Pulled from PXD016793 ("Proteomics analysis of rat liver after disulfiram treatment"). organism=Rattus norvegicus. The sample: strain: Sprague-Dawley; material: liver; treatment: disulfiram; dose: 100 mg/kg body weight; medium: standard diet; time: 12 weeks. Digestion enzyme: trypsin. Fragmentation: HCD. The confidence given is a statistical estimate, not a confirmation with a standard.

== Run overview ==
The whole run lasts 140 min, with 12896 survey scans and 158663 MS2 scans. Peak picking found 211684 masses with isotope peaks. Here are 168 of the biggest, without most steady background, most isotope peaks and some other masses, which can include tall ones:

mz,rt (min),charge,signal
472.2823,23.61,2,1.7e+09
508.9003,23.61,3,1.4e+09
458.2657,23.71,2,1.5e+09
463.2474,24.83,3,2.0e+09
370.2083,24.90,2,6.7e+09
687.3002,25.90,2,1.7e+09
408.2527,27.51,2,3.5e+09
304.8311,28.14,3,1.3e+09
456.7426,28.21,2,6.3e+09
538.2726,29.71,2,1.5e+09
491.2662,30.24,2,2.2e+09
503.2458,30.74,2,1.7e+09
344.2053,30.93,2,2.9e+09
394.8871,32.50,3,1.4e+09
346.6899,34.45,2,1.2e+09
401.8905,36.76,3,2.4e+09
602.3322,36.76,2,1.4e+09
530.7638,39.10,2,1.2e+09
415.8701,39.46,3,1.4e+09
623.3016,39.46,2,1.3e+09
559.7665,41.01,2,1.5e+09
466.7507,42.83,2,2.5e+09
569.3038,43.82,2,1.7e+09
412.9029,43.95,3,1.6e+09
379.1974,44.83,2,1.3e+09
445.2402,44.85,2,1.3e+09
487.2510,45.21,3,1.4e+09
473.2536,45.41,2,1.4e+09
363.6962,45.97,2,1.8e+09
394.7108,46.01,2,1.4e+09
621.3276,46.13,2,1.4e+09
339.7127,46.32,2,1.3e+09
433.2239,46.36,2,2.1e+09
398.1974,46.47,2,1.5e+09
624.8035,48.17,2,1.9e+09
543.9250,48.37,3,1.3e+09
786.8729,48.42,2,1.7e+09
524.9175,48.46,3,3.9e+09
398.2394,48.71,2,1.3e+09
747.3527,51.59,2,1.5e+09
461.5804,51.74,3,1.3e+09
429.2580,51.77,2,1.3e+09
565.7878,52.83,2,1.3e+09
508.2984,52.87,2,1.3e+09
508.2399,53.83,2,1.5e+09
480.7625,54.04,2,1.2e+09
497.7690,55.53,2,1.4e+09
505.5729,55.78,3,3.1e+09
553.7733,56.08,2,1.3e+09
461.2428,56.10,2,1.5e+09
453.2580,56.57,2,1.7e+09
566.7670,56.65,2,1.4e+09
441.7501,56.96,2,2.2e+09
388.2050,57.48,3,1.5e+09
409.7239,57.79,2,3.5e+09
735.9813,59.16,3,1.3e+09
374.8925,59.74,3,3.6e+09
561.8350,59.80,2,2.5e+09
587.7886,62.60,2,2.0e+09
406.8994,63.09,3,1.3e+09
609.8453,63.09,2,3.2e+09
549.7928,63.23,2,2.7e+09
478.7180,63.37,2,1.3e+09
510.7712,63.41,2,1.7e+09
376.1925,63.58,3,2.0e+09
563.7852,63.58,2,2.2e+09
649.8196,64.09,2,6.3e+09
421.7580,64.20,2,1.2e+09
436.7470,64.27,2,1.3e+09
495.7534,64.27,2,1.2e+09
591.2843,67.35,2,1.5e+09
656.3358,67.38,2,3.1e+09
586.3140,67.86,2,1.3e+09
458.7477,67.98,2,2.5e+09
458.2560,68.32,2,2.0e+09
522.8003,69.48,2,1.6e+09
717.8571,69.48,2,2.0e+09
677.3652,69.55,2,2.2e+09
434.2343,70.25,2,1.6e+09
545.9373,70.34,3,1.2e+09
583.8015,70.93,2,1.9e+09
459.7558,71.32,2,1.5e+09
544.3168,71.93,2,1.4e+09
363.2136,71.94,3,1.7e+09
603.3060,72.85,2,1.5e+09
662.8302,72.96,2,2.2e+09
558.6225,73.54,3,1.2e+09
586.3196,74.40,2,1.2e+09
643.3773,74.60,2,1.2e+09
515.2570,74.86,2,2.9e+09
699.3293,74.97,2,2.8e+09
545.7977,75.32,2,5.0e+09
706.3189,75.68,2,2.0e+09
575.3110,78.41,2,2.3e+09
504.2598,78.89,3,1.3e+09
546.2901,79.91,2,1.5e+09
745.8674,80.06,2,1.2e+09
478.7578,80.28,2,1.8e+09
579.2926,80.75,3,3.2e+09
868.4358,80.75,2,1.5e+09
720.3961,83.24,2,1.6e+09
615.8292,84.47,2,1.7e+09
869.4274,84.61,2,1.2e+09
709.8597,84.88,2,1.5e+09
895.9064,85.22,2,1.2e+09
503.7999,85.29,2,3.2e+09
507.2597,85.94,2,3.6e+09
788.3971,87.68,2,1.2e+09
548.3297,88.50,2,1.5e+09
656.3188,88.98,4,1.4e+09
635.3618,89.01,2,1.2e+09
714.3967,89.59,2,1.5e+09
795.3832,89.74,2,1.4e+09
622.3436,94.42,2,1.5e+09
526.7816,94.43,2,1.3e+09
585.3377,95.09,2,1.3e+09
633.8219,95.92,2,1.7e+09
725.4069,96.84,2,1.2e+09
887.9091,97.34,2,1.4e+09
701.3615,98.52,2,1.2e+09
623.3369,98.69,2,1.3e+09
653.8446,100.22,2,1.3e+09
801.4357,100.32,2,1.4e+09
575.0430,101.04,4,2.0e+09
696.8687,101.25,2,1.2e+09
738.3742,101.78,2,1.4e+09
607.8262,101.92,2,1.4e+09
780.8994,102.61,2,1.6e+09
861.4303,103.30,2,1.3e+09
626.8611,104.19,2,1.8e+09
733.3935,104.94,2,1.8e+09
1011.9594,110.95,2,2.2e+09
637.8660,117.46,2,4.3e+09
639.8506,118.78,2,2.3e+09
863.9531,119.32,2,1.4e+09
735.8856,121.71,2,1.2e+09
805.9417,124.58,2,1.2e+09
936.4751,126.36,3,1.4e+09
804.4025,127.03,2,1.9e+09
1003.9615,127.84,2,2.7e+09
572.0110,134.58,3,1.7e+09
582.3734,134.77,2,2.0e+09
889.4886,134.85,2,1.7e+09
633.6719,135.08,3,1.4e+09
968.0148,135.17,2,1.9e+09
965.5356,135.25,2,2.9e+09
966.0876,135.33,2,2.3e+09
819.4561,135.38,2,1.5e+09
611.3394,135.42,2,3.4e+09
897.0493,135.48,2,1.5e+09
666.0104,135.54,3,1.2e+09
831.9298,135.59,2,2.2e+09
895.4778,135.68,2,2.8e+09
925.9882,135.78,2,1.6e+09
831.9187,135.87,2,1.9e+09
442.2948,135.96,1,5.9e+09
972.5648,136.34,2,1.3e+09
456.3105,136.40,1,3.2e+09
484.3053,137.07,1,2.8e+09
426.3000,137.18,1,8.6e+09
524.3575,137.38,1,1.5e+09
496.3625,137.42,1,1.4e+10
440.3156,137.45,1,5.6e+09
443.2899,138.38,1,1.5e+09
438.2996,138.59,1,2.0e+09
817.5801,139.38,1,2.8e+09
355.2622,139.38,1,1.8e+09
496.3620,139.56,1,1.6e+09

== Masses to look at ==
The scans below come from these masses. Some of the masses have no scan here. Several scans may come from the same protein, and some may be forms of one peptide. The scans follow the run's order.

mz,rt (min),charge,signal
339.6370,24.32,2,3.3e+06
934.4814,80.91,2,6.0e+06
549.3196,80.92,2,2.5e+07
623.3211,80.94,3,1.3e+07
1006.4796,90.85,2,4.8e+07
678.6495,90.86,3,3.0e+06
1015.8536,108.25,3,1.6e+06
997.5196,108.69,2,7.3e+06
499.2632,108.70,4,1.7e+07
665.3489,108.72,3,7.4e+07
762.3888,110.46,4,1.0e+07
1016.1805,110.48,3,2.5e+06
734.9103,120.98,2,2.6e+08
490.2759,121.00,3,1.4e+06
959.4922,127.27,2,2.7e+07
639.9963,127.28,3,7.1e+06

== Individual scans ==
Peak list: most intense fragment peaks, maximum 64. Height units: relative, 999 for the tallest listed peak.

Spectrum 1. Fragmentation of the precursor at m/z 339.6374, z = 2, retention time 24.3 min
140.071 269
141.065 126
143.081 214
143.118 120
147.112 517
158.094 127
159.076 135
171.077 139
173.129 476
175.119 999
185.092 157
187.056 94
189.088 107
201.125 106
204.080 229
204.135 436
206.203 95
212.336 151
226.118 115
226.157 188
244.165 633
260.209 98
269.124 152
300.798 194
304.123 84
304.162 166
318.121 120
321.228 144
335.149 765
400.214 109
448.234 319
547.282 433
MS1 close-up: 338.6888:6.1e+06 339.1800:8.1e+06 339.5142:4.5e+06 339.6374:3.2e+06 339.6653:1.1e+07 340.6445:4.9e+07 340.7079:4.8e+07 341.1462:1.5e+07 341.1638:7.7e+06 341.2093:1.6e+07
Marked peaks: none made
Likeliest peptide: unidentified

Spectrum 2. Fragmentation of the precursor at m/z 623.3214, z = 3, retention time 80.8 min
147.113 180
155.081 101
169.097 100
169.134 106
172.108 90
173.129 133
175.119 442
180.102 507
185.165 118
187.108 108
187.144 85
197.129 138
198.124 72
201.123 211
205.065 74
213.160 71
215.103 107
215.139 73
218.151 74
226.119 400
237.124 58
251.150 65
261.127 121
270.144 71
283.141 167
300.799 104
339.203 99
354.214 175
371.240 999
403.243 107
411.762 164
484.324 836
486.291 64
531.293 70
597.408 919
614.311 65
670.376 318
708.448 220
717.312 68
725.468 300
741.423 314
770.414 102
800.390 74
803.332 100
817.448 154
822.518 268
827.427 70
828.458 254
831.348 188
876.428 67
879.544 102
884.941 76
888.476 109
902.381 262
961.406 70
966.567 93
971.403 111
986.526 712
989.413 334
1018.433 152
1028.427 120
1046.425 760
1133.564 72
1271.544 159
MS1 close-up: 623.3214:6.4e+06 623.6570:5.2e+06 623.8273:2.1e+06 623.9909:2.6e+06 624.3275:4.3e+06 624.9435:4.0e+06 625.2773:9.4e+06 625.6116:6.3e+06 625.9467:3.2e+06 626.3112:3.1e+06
Marked peaks:
155.081 GP internal
169.134 PV-CO internal
175.119 y1
187.108 a2
197.129 PV internal
198.124 PQ-CO internal
215.103 b2
226.119 PQ internal
283.141 GPQ internal
339.203 PQL internal
354.214 y3-NH3
371.240 y3
403.243 y7-NH3 2+
411.762 y7 2+
484.324 y4
597.408 y5
708.448 y6-NH3
725.468 y6
822.518 y7
827.427 y15 2+
831.348 b7
876.428 y16-NH3 2+
879.544 y8
884.941 y16 2+
902.381 b8
966.567 y9
971.403 b9-H2O
989.413 b9
1028.427 b10-H2O
1046.425 b10
1271.544 b12
Likeliest peptide: VDDERSEASGPQLLPVR [99%]
From: NAD kinase 2, mitochondrial (Nadk2, Q1HCL7)
Further peaks fit a co-eluting peptide: VTSAAFPSPIEK (2+, m/z 623.84): y1 147.113, b2 201.123, y4 486.291, y6 670.376, y7 817.448, y8 888.476

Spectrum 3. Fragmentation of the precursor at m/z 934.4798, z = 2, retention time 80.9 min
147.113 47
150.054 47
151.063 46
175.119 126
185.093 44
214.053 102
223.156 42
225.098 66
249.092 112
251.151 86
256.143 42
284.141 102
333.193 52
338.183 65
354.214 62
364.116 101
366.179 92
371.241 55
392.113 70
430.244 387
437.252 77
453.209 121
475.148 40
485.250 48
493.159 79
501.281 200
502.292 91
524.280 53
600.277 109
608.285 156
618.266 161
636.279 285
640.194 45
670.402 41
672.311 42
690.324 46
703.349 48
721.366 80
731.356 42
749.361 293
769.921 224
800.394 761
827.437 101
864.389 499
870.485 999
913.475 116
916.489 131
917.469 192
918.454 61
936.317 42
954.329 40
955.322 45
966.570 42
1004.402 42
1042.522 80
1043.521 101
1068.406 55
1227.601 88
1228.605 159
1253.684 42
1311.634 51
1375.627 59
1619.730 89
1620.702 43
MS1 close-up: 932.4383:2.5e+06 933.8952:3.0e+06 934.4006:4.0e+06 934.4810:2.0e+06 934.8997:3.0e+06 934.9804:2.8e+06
Same neutral mass as scan 2, in a different charge state and at about the same time. The peaks in common include scan 2's y1, y3, y9 and y15 2+.
Marked peaks:
175.119 y1
354.214 y3-NH3
371.241 y3
636.279 b12 2+
749.361 b14 2+
769.921 y14 2+
827.437 y15 2+
966.570 y9
1253.684 y12
Likeliest peptide: VDDERSEASGPQLLPVR [90%]
From: NAD kinase 2, mitochondrial (Nadk2, Q1HCL7)
Further peaks fit a co-eluting peptide: TM[+15.9949]DEM[+15.9949]GQEIPSDAPWK (2+, m/z 933.90): y1 147.113, b2 249.092, y2 333.193, b3 364.116, y3 430.244, b4 493.159, y4 501.281, b5 640.194, y7 800.394, y8 913.475, y9 1042.522, y11 1227.601

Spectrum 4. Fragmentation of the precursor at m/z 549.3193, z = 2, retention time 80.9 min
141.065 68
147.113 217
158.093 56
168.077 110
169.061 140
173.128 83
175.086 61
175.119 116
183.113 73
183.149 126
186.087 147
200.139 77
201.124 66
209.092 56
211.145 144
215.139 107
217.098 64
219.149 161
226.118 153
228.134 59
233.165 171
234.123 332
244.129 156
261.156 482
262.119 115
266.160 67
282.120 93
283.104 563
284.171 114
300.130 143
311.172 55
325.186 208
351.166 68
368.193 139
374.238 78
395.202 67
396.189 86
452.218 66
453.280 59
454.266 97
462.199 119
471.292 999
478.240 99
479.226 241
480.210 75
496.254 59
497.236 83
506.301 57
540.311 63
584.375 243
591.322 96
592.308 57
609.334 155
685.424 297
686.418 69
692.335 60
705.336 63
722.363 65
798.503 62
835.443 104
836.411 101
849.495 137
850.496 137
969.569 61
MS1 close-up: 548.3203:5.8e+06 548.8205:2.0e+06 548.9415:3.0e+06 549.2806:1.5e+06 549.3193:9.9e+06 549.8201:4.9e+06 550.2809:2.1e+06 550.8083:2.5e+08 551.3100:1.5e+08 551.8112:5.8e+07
Marked peaks:
147.113 y1
158.093 a2
168.077 b2-H2O
169.061 b2-NH3
183.149 LP-CO internal
186.087 b2
200.139 NL-CO internal
211.145 LP internal
215.139 LT internal
228.134 NL internal
244.129 y2-NH3
261.156 y2
282.120 b3-H2O
283.104 b3-NH3
300.130 b3
325.186 PLN internal
374.238 y3
395.202 b4-H2O
396.189 b4-NH3
453.280 y4-H2O
454.266 y4-NH3
471.292 y4
496.254 b5-H2O
497.236 b5-NH3
540.311 precursor-H2O 2+
584.375 y5
609.334 b6-H2O
685.424 y6
798.503 y7
969.569 y9
Likeliest peptide: QGNLTLPLNK [99%]
From: NAD kinase 2, mitochondrial (Nadk2, Q1HCL7)

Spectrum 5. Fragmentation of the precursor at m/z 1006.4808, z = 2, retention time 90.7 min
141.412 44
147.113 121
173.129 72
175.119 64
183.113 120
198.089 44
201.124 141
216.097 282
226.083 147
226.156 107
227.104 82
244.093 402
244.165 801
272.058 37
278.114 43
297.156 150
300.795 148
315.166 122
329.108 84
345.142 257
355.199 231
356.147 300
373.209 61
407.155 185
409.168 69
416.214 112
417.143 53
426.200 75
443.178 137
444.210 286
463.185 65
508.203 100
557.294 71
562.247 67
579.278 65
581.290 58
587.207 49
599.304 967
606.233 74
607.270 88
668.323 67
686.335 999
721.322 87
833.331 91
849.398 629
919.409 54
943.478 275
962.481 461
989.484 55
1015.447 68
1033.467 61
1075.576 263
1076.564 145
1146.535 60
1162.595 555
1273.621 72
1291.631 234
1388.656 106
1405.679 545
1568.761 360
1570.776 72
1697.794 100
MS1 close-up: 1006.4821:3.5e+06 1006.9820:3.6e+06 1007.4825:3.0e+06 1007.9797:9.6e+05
Marked peaks:
147.113 y1
173.129 a2
183.113 b2-H2O
198.089 TN-H2O internal
201.124 b2
216.097 TN internal
226.083 NE-H2O internal
226.156 y2-H2O
227.104 PE internal
244.093 NE internal
244.165 y2
278.114 YN internal
297.156 b3-H2O
315.166 b3
345.142 TNE internal
355.199 y3-H2O
356.147 PEE internal
373.209 y3
407.155 NEY internal
416.214 a4
426.200 b4-H2O
443.178 SPEE internal
444.210 b4
508.203 TNEY internal
579.278 a5
581.290 y5-H2O
599.304 y5
607.270 b5
668.323 y6-H2O
686.335 y6
721.322 b6
833.331 b7-NH3
849.398 y7
962.481 y8
1075.576 y9
1146.535 b10-NH3
1162.595 y10
1273.621 y11-H2O
1291.631 y11
1388.656 y12-NH3
1405.679 y12
1568.761 y13
1697.794 y14
Likeliest peptide: VTNEYNESLLYSPEEPK [99%]
From: NAD kinase 2, mitochondrial (Nadk2, Q1HCL7)

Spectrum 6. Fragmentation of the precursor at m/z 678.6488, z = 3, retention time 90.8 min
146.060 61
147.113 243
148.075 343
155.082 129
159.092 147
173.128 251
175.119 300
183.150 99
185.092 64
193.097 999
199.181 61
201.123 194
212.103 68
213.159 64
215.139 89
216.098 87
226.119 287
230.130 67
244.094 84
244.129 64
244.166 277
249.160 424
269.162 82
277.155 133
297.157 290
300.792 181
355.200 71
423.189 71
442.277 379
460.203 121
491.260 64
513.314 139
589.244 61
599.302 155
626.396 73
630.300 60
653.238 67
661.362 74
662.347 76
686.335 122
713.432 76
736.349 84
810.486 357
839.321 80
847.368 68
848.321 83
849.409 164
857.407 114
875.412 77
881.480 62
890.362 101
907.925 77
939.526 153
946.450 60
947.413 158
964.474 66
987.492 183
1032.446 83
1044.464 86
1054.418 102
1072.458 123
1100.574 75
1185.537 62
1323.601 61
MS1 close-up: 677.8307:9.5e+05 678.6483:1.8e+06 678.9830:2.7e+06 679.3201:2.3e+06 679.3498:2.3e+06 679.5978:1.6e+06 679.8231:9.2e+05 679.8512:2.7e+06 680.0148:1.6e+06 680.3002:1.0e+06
Marked peaks:
147.113 y1
173.128 a2
201.123 b2
244.166 y2
297.157 b3-H2O
355.200 y3-H2O
599.302 y5
686.335 y6
1044.464 a9
1072.458 b9
1185.537 b10
Likeliest peptide: VTNEYNESLLYSPEEPK, carrying a sodium ion in place of a proton (+21.982 Da) at an undetermined site [40%]
From: NAD kinase 2, mitochondrial (Nadk2, Q1HCL7), if the peptide is right

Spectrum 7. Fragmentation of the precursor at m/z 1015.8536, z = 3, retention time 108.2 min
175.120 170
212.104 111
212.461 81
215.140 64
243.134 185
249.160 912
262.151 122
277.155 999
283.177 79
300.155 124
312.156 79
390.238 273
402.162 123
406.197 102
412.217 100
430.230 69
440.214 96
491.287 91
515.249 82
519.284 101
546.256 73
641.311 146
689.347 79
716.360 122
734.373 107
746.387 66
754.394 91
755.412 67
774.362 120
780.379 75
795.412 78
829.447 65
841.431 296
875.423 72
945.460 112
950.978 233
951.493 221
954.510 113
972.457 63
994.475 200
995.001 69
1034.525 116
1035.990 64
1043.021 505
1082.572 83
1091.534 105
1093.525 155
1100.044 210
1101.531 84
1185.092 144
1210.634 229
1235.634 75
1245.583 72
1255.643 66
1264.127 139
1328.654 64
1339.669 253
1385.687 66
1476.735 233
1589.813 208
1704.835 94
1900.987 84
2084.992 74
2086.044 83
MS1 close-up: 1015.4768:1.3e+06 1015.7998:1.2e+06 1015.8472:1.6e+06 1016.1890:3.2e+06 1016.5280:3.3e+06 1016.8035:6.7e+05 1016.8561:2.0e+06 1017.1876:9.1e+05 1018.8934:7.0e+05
Marked peaks:
175.120 y1
212.104 NP internal
215.140 LE-CO internal
243.134 LE internal
249.160 a2
262.151 y2
277.155 b2
300.155 LEG internal
312.156 y5-H2O 2+
390.238 b3
406.197 YLE internal
412.217 y7-H2O 2+
491.287 a4
519.284 b4
641.311 y5
716.360 b7-H2O
734.373 b7
754.394 y6
795.412 y13 2+
829.447 b8-H2O
841.431 y7
950.978 y16 2+
954.510 y8
1034.525 y18-NH3 2+
1043.021 y18 2+
1082.572 y9
1091.534 y19-NH3 2+
1100.044 y19 2+
1185.092 y21 2+
1210.634 y10
1235.634 y22 2+
1255.643 y23-NH3 2+
1264.127 y23 2+
1328.654 y24 2+
1339.669 y11
1476.735 y12
1589.813 y13
1704.835 y14
1900.987 y16
Likeliest peptide: LYLEGTGINPSPVDLHEQQLSLNQHSR [99%]
From: NAD kinase 2, mitochondrial (Nadk2, Q1HCL7)

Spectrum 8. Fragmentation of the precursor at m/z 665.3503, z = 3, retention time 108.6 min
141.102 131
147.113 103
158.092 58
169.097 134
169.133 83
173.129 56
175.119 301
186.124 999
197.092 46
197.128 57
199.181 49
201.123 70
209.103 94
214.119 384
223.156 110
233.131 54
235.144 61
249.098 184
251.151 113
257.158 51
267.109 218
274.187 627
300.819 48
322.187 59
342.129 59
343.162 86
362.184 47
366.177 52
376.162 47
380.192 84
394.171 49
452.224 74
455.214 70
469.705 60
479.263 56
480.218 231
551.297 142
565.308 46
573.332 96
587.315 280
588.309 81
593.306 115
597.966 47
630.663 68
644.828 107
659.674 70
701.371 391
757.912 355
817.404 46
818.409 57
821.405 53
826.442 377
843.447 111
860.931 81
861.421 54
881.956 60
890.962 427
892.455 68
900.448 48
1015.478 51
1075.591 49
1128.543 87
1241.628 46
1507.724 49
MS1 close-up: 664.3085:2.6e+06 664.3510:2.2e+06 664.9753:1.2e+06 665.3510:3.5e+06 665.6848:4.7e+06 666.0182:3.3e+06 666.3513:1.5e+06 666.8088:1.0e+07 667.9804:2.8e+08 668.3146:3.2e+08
Marked peaks:
158.092 y1-NH3
173.129 SL-CO internal
175.119 y1
186.124 a2
197.092 b2-NH3
201.123 SL internal
214.119 b2
223.156 HI-CO internal
249.098 EH-H2O internal
251.151 HI internal
257.158 y2-NH3
267.109 EH internal
274.187 y2
343.162 b3
362.184 EHI-H2O internal
366.177 VEH internal
380.192 EHI internal
452.224 a4
479.263 VEHI internal
480.218 b4
551.297 y14 3+
565.308 a5
573.332 y5
587.315 y10 2+
593.306 b5
644.828 y11 2+
659.674 precursor-NH3 3+
701.371 y12 2+
757.912 y13 2+
817.404 y7
826.442 y14 2+
860.931 b15 2+
881.956 y15-H2O 2+
890.962 y15 2+
Likeliest peptide: NVEHIIDSLRDEGIEVR [99%]
From: NAD kinase 2, mitochondrial (Nadk2, Q1HCL7)

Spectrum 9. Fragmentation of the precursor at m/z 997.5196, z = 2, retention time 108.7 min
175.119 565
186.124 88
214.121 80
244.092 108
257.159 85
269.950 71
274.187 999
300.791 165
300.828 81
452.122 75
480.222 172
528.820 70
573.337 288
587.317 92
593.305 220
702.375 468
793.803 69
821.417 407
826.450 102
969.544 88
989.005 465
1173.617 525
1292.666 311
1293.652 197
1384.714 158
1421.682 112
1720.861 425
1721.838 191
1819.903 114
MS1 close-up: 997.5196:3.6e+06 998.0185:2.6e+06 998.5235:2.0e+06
Same neutral mass as scan 8, in a different charge state and at about the same time. Recurring here: scan 8's b2, b4, b5, y1, y2, y5, y10 2+ and y14 2+.
Marked peaks:
175.119 y1
186.124 a2
214.121 b2
257.159 y2-NH3
274.187 y2
480.222 b4
573.337 y5
587.317 y10 2+
593.305 b5
702.375 y6
821.417 b7
826.450 y14 2+
989.005 precursor-NH3 2+
1173.617 y10
1292.666 b11
1384.714 y12-NH3
1421.682 b12
1720.861 b15
1819.903 b16
Likeliest peptide: NVEHIIDSLRDEGIEVR [99%]
From: NAD kinase 2, mitochondrial (Nadk2, Q1HCL7)

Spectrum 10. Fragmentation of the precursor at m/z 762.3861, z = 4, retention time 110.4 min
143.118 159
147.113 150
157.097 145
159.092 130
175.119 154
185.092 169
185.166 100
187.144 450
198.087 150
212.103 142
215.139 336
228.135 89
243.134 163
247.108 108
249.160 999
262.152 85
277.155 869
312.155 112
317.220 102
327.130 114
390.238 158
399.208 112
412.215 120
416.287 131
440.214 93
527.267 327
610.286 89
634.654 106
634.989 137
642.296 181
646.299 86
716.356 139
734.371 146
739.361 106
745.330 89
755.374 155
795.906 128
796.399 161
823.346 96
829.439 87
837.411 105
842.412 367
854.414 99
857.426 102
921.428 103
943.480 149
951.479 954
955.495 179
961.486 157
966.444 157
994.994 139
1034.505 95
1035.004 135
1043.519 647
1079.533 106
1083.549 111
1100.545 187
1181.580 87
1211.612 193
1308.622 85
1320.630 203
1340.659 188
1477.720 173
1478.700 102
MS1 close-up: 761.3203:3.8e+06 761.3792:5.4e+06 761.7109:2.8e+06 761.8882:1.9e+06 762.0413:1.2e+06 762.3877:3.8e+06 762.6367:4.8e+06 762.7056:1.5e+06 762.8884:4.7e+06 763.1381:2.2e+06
Relative to scan 7, this peptide measures about 0.98 Da heavier. Shared peaks include that scan's b2, b3, b7, y1 and y2. Shifted by that mass: scan 7's y5 to 642.296, y6 to 755.374, y7 to 842.412, y8 to 955.495, y9 to 1083.549.
Marked peaks:
157.097 PS-CO internal
175.119 y1
185.092 PS internal
212.103 NP internal
215.139 LE-CO internal
228.135 IN internal
243.134 LE internal
249.160 a2
262.152 y2
277.155 b2
312.155 PVD internal
390.238 b3
399.208 y3
527.267 y4
634.654 y16 3+
634.989 y16 3+ iso1
642.296 y5
716.356 b7-H2O
734.371 b7
739.361 y12 2+
755.374 y6
795.906 y13 2+
829.439 b8-H2O
842.412 y7
943.480 b9-H2O
951.479 y16 2+
955.495 y8
994.994 y17 2+
1034.505 y18-H2O 2+
1035.004 y18-NH3 2+
1043.519 y18 2+
1083.549 y9
1100.545 y19 2+
1211.612 y10
1320.630 y24-NH3 2+
1340.659 y11
1477.720 y12
Likeliest peptide: LYLEGTGINPSPVDLHEQQLSLN[+0.9840]QHSR [98%]
From: NAD kinase 2, mitochondrial (Nadk2, Q1HCL7)

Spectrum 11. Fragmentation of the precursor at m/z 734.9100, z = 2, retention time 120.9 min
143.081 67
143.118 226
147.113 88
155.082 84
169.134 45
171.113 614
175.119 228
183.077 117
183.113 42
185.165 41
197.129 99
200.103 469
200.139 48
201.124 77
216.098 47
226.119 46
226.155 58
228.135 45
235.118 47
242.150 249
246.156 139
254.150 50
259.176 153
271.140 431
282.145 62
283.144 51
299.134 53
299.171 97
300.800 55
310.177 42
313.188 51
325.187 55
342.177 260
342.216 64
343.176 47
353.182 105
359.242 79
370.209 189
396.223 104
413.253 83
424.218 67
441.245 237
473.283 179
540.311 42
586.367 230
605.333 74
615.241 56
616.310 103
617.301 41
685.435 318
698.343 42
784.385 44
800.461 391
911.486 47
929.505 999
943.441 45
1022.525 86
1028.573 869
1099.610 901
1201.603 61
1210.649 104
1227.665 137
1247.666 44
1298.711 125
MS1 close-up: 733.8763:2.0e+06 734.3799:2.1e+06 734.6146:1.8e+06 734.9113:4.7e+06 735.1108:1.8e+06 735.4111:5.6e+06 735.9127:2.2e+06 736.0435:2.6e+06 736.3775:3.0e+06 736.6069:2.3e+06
Marked peaks:
143.081 AA internal
143.118 a2
171.113 b2
175.119 y1
200.103 AQ internal
200.139 LN-CO internal
228.135 LN internal
242.150 b3
246.156 y2
271.140 AAQ internal
299.171 QAV internal
342.177 AAQA internal
342.216 y3-NH3
353.182 b4-NH3
359.242 y3
370.209 b4
413.253 a5
424.218 b5-NH3
441.245 b5
473.283 y4
540.311 b6
586.367 y5
605.333 y11-H2O 2+
685.435 y6
784.385 b8
800.461 y7
911.486 y8-H2O
929.505 y8
1028.573 y9
1099.610 y10
1210.649 y11-NH3
1227.665 y11
1298.711 y12
Likeliest peptide: VAAQAVEDVLNIAR [99%]
From: NAD kinase 2, mitochondrial (Nadk2, Q1HCL7)

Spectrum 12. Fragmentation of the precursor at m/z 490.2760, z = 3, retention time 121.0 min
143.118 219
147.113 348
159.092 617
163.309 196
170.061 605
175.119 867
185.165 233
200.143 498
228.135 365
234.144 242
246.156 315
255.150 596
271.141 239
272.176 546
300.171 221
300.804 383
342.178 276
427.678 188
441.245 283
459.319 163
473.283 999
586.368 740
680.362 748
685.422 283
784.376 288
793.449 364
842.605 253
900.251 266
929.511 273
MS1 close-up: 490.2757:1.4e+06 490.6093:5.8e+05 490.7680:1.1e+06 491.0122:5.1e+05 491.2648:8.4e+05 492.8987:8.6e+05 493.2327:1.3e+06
Same neutral mass as scan 11, at another charge and at about the same time. Recurring here: that scan's b5, b8, y1, y2, y4, y5 and y8.
Marked peaks:
143.118 a2
175.119 y1
246.156 y2
271.141 AAQ internal
342.178 AAQA internal
441.245 b5
473.283 y4
586.368 y5
784.376 b8
929.511 y8
Likeliest peptide: VAAQAVEDVLNIAR [99%]
From: NAD kinase 2, mitochondrial (Nadk2, Q1HCL7)

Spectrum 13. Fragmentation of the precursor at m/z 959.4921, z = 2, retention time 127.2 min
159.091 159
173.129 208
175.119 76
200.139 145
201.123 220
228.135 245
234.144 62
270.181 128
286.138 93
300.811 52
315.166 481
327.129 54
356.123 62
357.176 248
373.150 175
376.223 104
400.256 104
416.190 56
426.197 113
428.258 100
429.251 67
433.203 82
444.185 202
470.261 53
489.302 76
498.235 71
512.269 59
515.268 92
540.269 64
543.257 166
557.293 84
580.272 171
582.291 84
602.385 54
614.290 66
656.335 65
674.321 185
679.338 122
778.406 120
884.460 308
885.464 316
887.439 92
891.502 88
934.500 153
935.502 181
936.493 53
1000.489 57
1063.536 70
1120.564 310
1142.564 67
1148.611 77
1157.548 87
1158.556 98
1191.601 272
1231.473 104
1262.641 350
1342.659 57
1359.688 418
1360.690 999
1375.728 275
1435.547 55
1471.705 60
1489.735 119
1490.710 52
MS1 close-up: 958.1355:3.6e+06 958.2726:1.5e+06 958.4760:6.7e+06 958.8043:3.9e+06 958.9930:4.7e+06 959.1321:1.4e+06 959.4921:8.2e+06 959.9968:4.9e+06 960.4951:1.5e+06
Marked peaks:
159.091 Imm-W
234.144 y2
286.138 DAV internal
357.176 ADAV internal
373.150 b3
376.223 y4
416.190 a4
429.251 MLLA internal
444.185 b4
489.302 y5
543.257 b5
602.385 y6
656.335 b6
891.502 y9
1063.536 y11
1120.564 y12
1191.601 y13
1262.641 y14
1375.728 y15
Likeliest peptide: WADAVIAAGGDGTMLLAASK [99%]
From: NAD kinase 2, mitochondrial (Nadk2, Q1HCL7)

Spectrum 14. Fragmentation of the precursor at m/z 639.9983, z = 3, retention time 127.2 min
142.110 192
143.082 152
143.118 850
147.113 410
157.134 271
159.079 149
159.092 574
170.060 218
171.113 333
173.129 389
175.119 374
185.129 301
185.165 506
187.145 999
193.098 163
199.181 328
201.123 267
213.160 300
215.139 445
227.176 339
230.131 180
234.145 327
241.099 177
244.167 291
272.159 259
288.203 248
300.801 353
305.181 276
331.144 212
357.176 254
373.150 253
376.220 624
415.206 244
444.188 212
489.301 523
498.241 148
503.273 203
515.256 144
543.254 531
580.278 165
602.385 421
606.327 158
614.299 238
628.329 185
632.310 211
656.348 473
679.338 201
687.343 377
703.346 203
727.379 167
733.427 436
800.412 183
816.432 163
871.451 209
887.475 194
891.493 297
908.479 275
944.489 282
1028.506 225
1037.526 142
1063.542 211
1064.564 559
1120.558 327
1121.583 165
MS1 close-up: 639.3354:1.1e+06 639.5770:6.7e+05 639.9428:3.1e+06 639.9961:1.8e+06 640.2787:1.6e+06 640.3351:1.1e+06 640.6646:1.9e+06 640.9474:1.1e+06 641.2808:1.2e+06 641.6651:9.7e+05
The same neutral mass as scan 13, in a different charge state and at about the same time. The peaks in common include that scan's b6, y2, y4, y5, y6, y9, y11 and y12.
Marked peaks:
147.113 y1
159.092 Imm-W
230.131 a2
234.145 y2
305.181 y3
357.176 ADAV internal
373.150 b3
376.220 y4
444.188 b4
489.301 y5
543.254 b5
602.385 y6
656.348 b6
727.379 b7
733.427 y7
891.493 y9
1063.542 y11
1120.558 y12
Likeliest peptide: WADAVIAAGGDGTMLLAASK [99%]
From: NAD kinase 2, mitochondrial (Nadk2, Q1HCL7)

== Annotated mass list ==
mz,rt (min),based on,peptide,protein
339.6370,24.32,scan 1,unknown,-
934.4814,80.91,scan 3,VDDERSEASGPQLLPVR,Nadk2
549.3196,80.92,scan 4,QGNLTLPLNK,Nadk2
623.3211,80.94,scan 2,VDDERSEASGPQLLPVR,Nadk2
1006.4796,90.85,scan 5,VTNEYNESLLYSPEEPK,Nadk2
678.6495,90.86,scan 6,"VTNEYNESLLYSPEEPK, carrying a sodium ion in place of a proton (+21.982 Da) at an undetermined site (only a guess)","Nadk2, if the peptide is right"
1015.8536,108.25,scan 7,LYLEGTGINPSPVDLHEQQLSLNQHSR,Nadk2
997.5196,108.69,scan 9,NVEHIIDSLRDEGIEVR,Nadk2
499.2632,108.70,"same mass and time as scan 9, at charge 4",NVEHIIDSLRDEGIEVR,Nadk2
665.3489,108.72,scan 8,NVEHIIDSLRDEGIEVR,Nadk2
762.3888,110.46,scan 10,LYLEGTGINPSPVDLHEQQLSLN[+0.9840]QHSR,Nadk2
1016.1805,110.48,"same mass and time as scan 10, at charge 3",LYLEGTGINPSPVDLHEQQLSLN[+0.9840]QHSR,Nadk2
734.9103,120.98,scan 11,VAAQAVEDVLNIAR,Nadk2
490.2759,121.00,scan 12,VAAQAVEDVLNIAR,Nadk2
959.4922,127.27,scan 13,WADAVIAAGGDGTMLLAASK,Nadk2
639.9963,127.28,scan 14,WADAVIAAGGDGTMLLAASK,Nadk2

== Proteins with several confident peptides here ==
- Scans 2, 3, 4, 5, 7, 8, 9, 10, 11, 12, 13 and 14: 7 peptides of NAD kinase 2, mitochondrial (Nadk2, Q1HCL7). These scans cover residues 104-120, 134-153, 207-233, 240-256, 309-322, 324-333 and 339-355 of its 425 residues. Scan 6 may belong here too.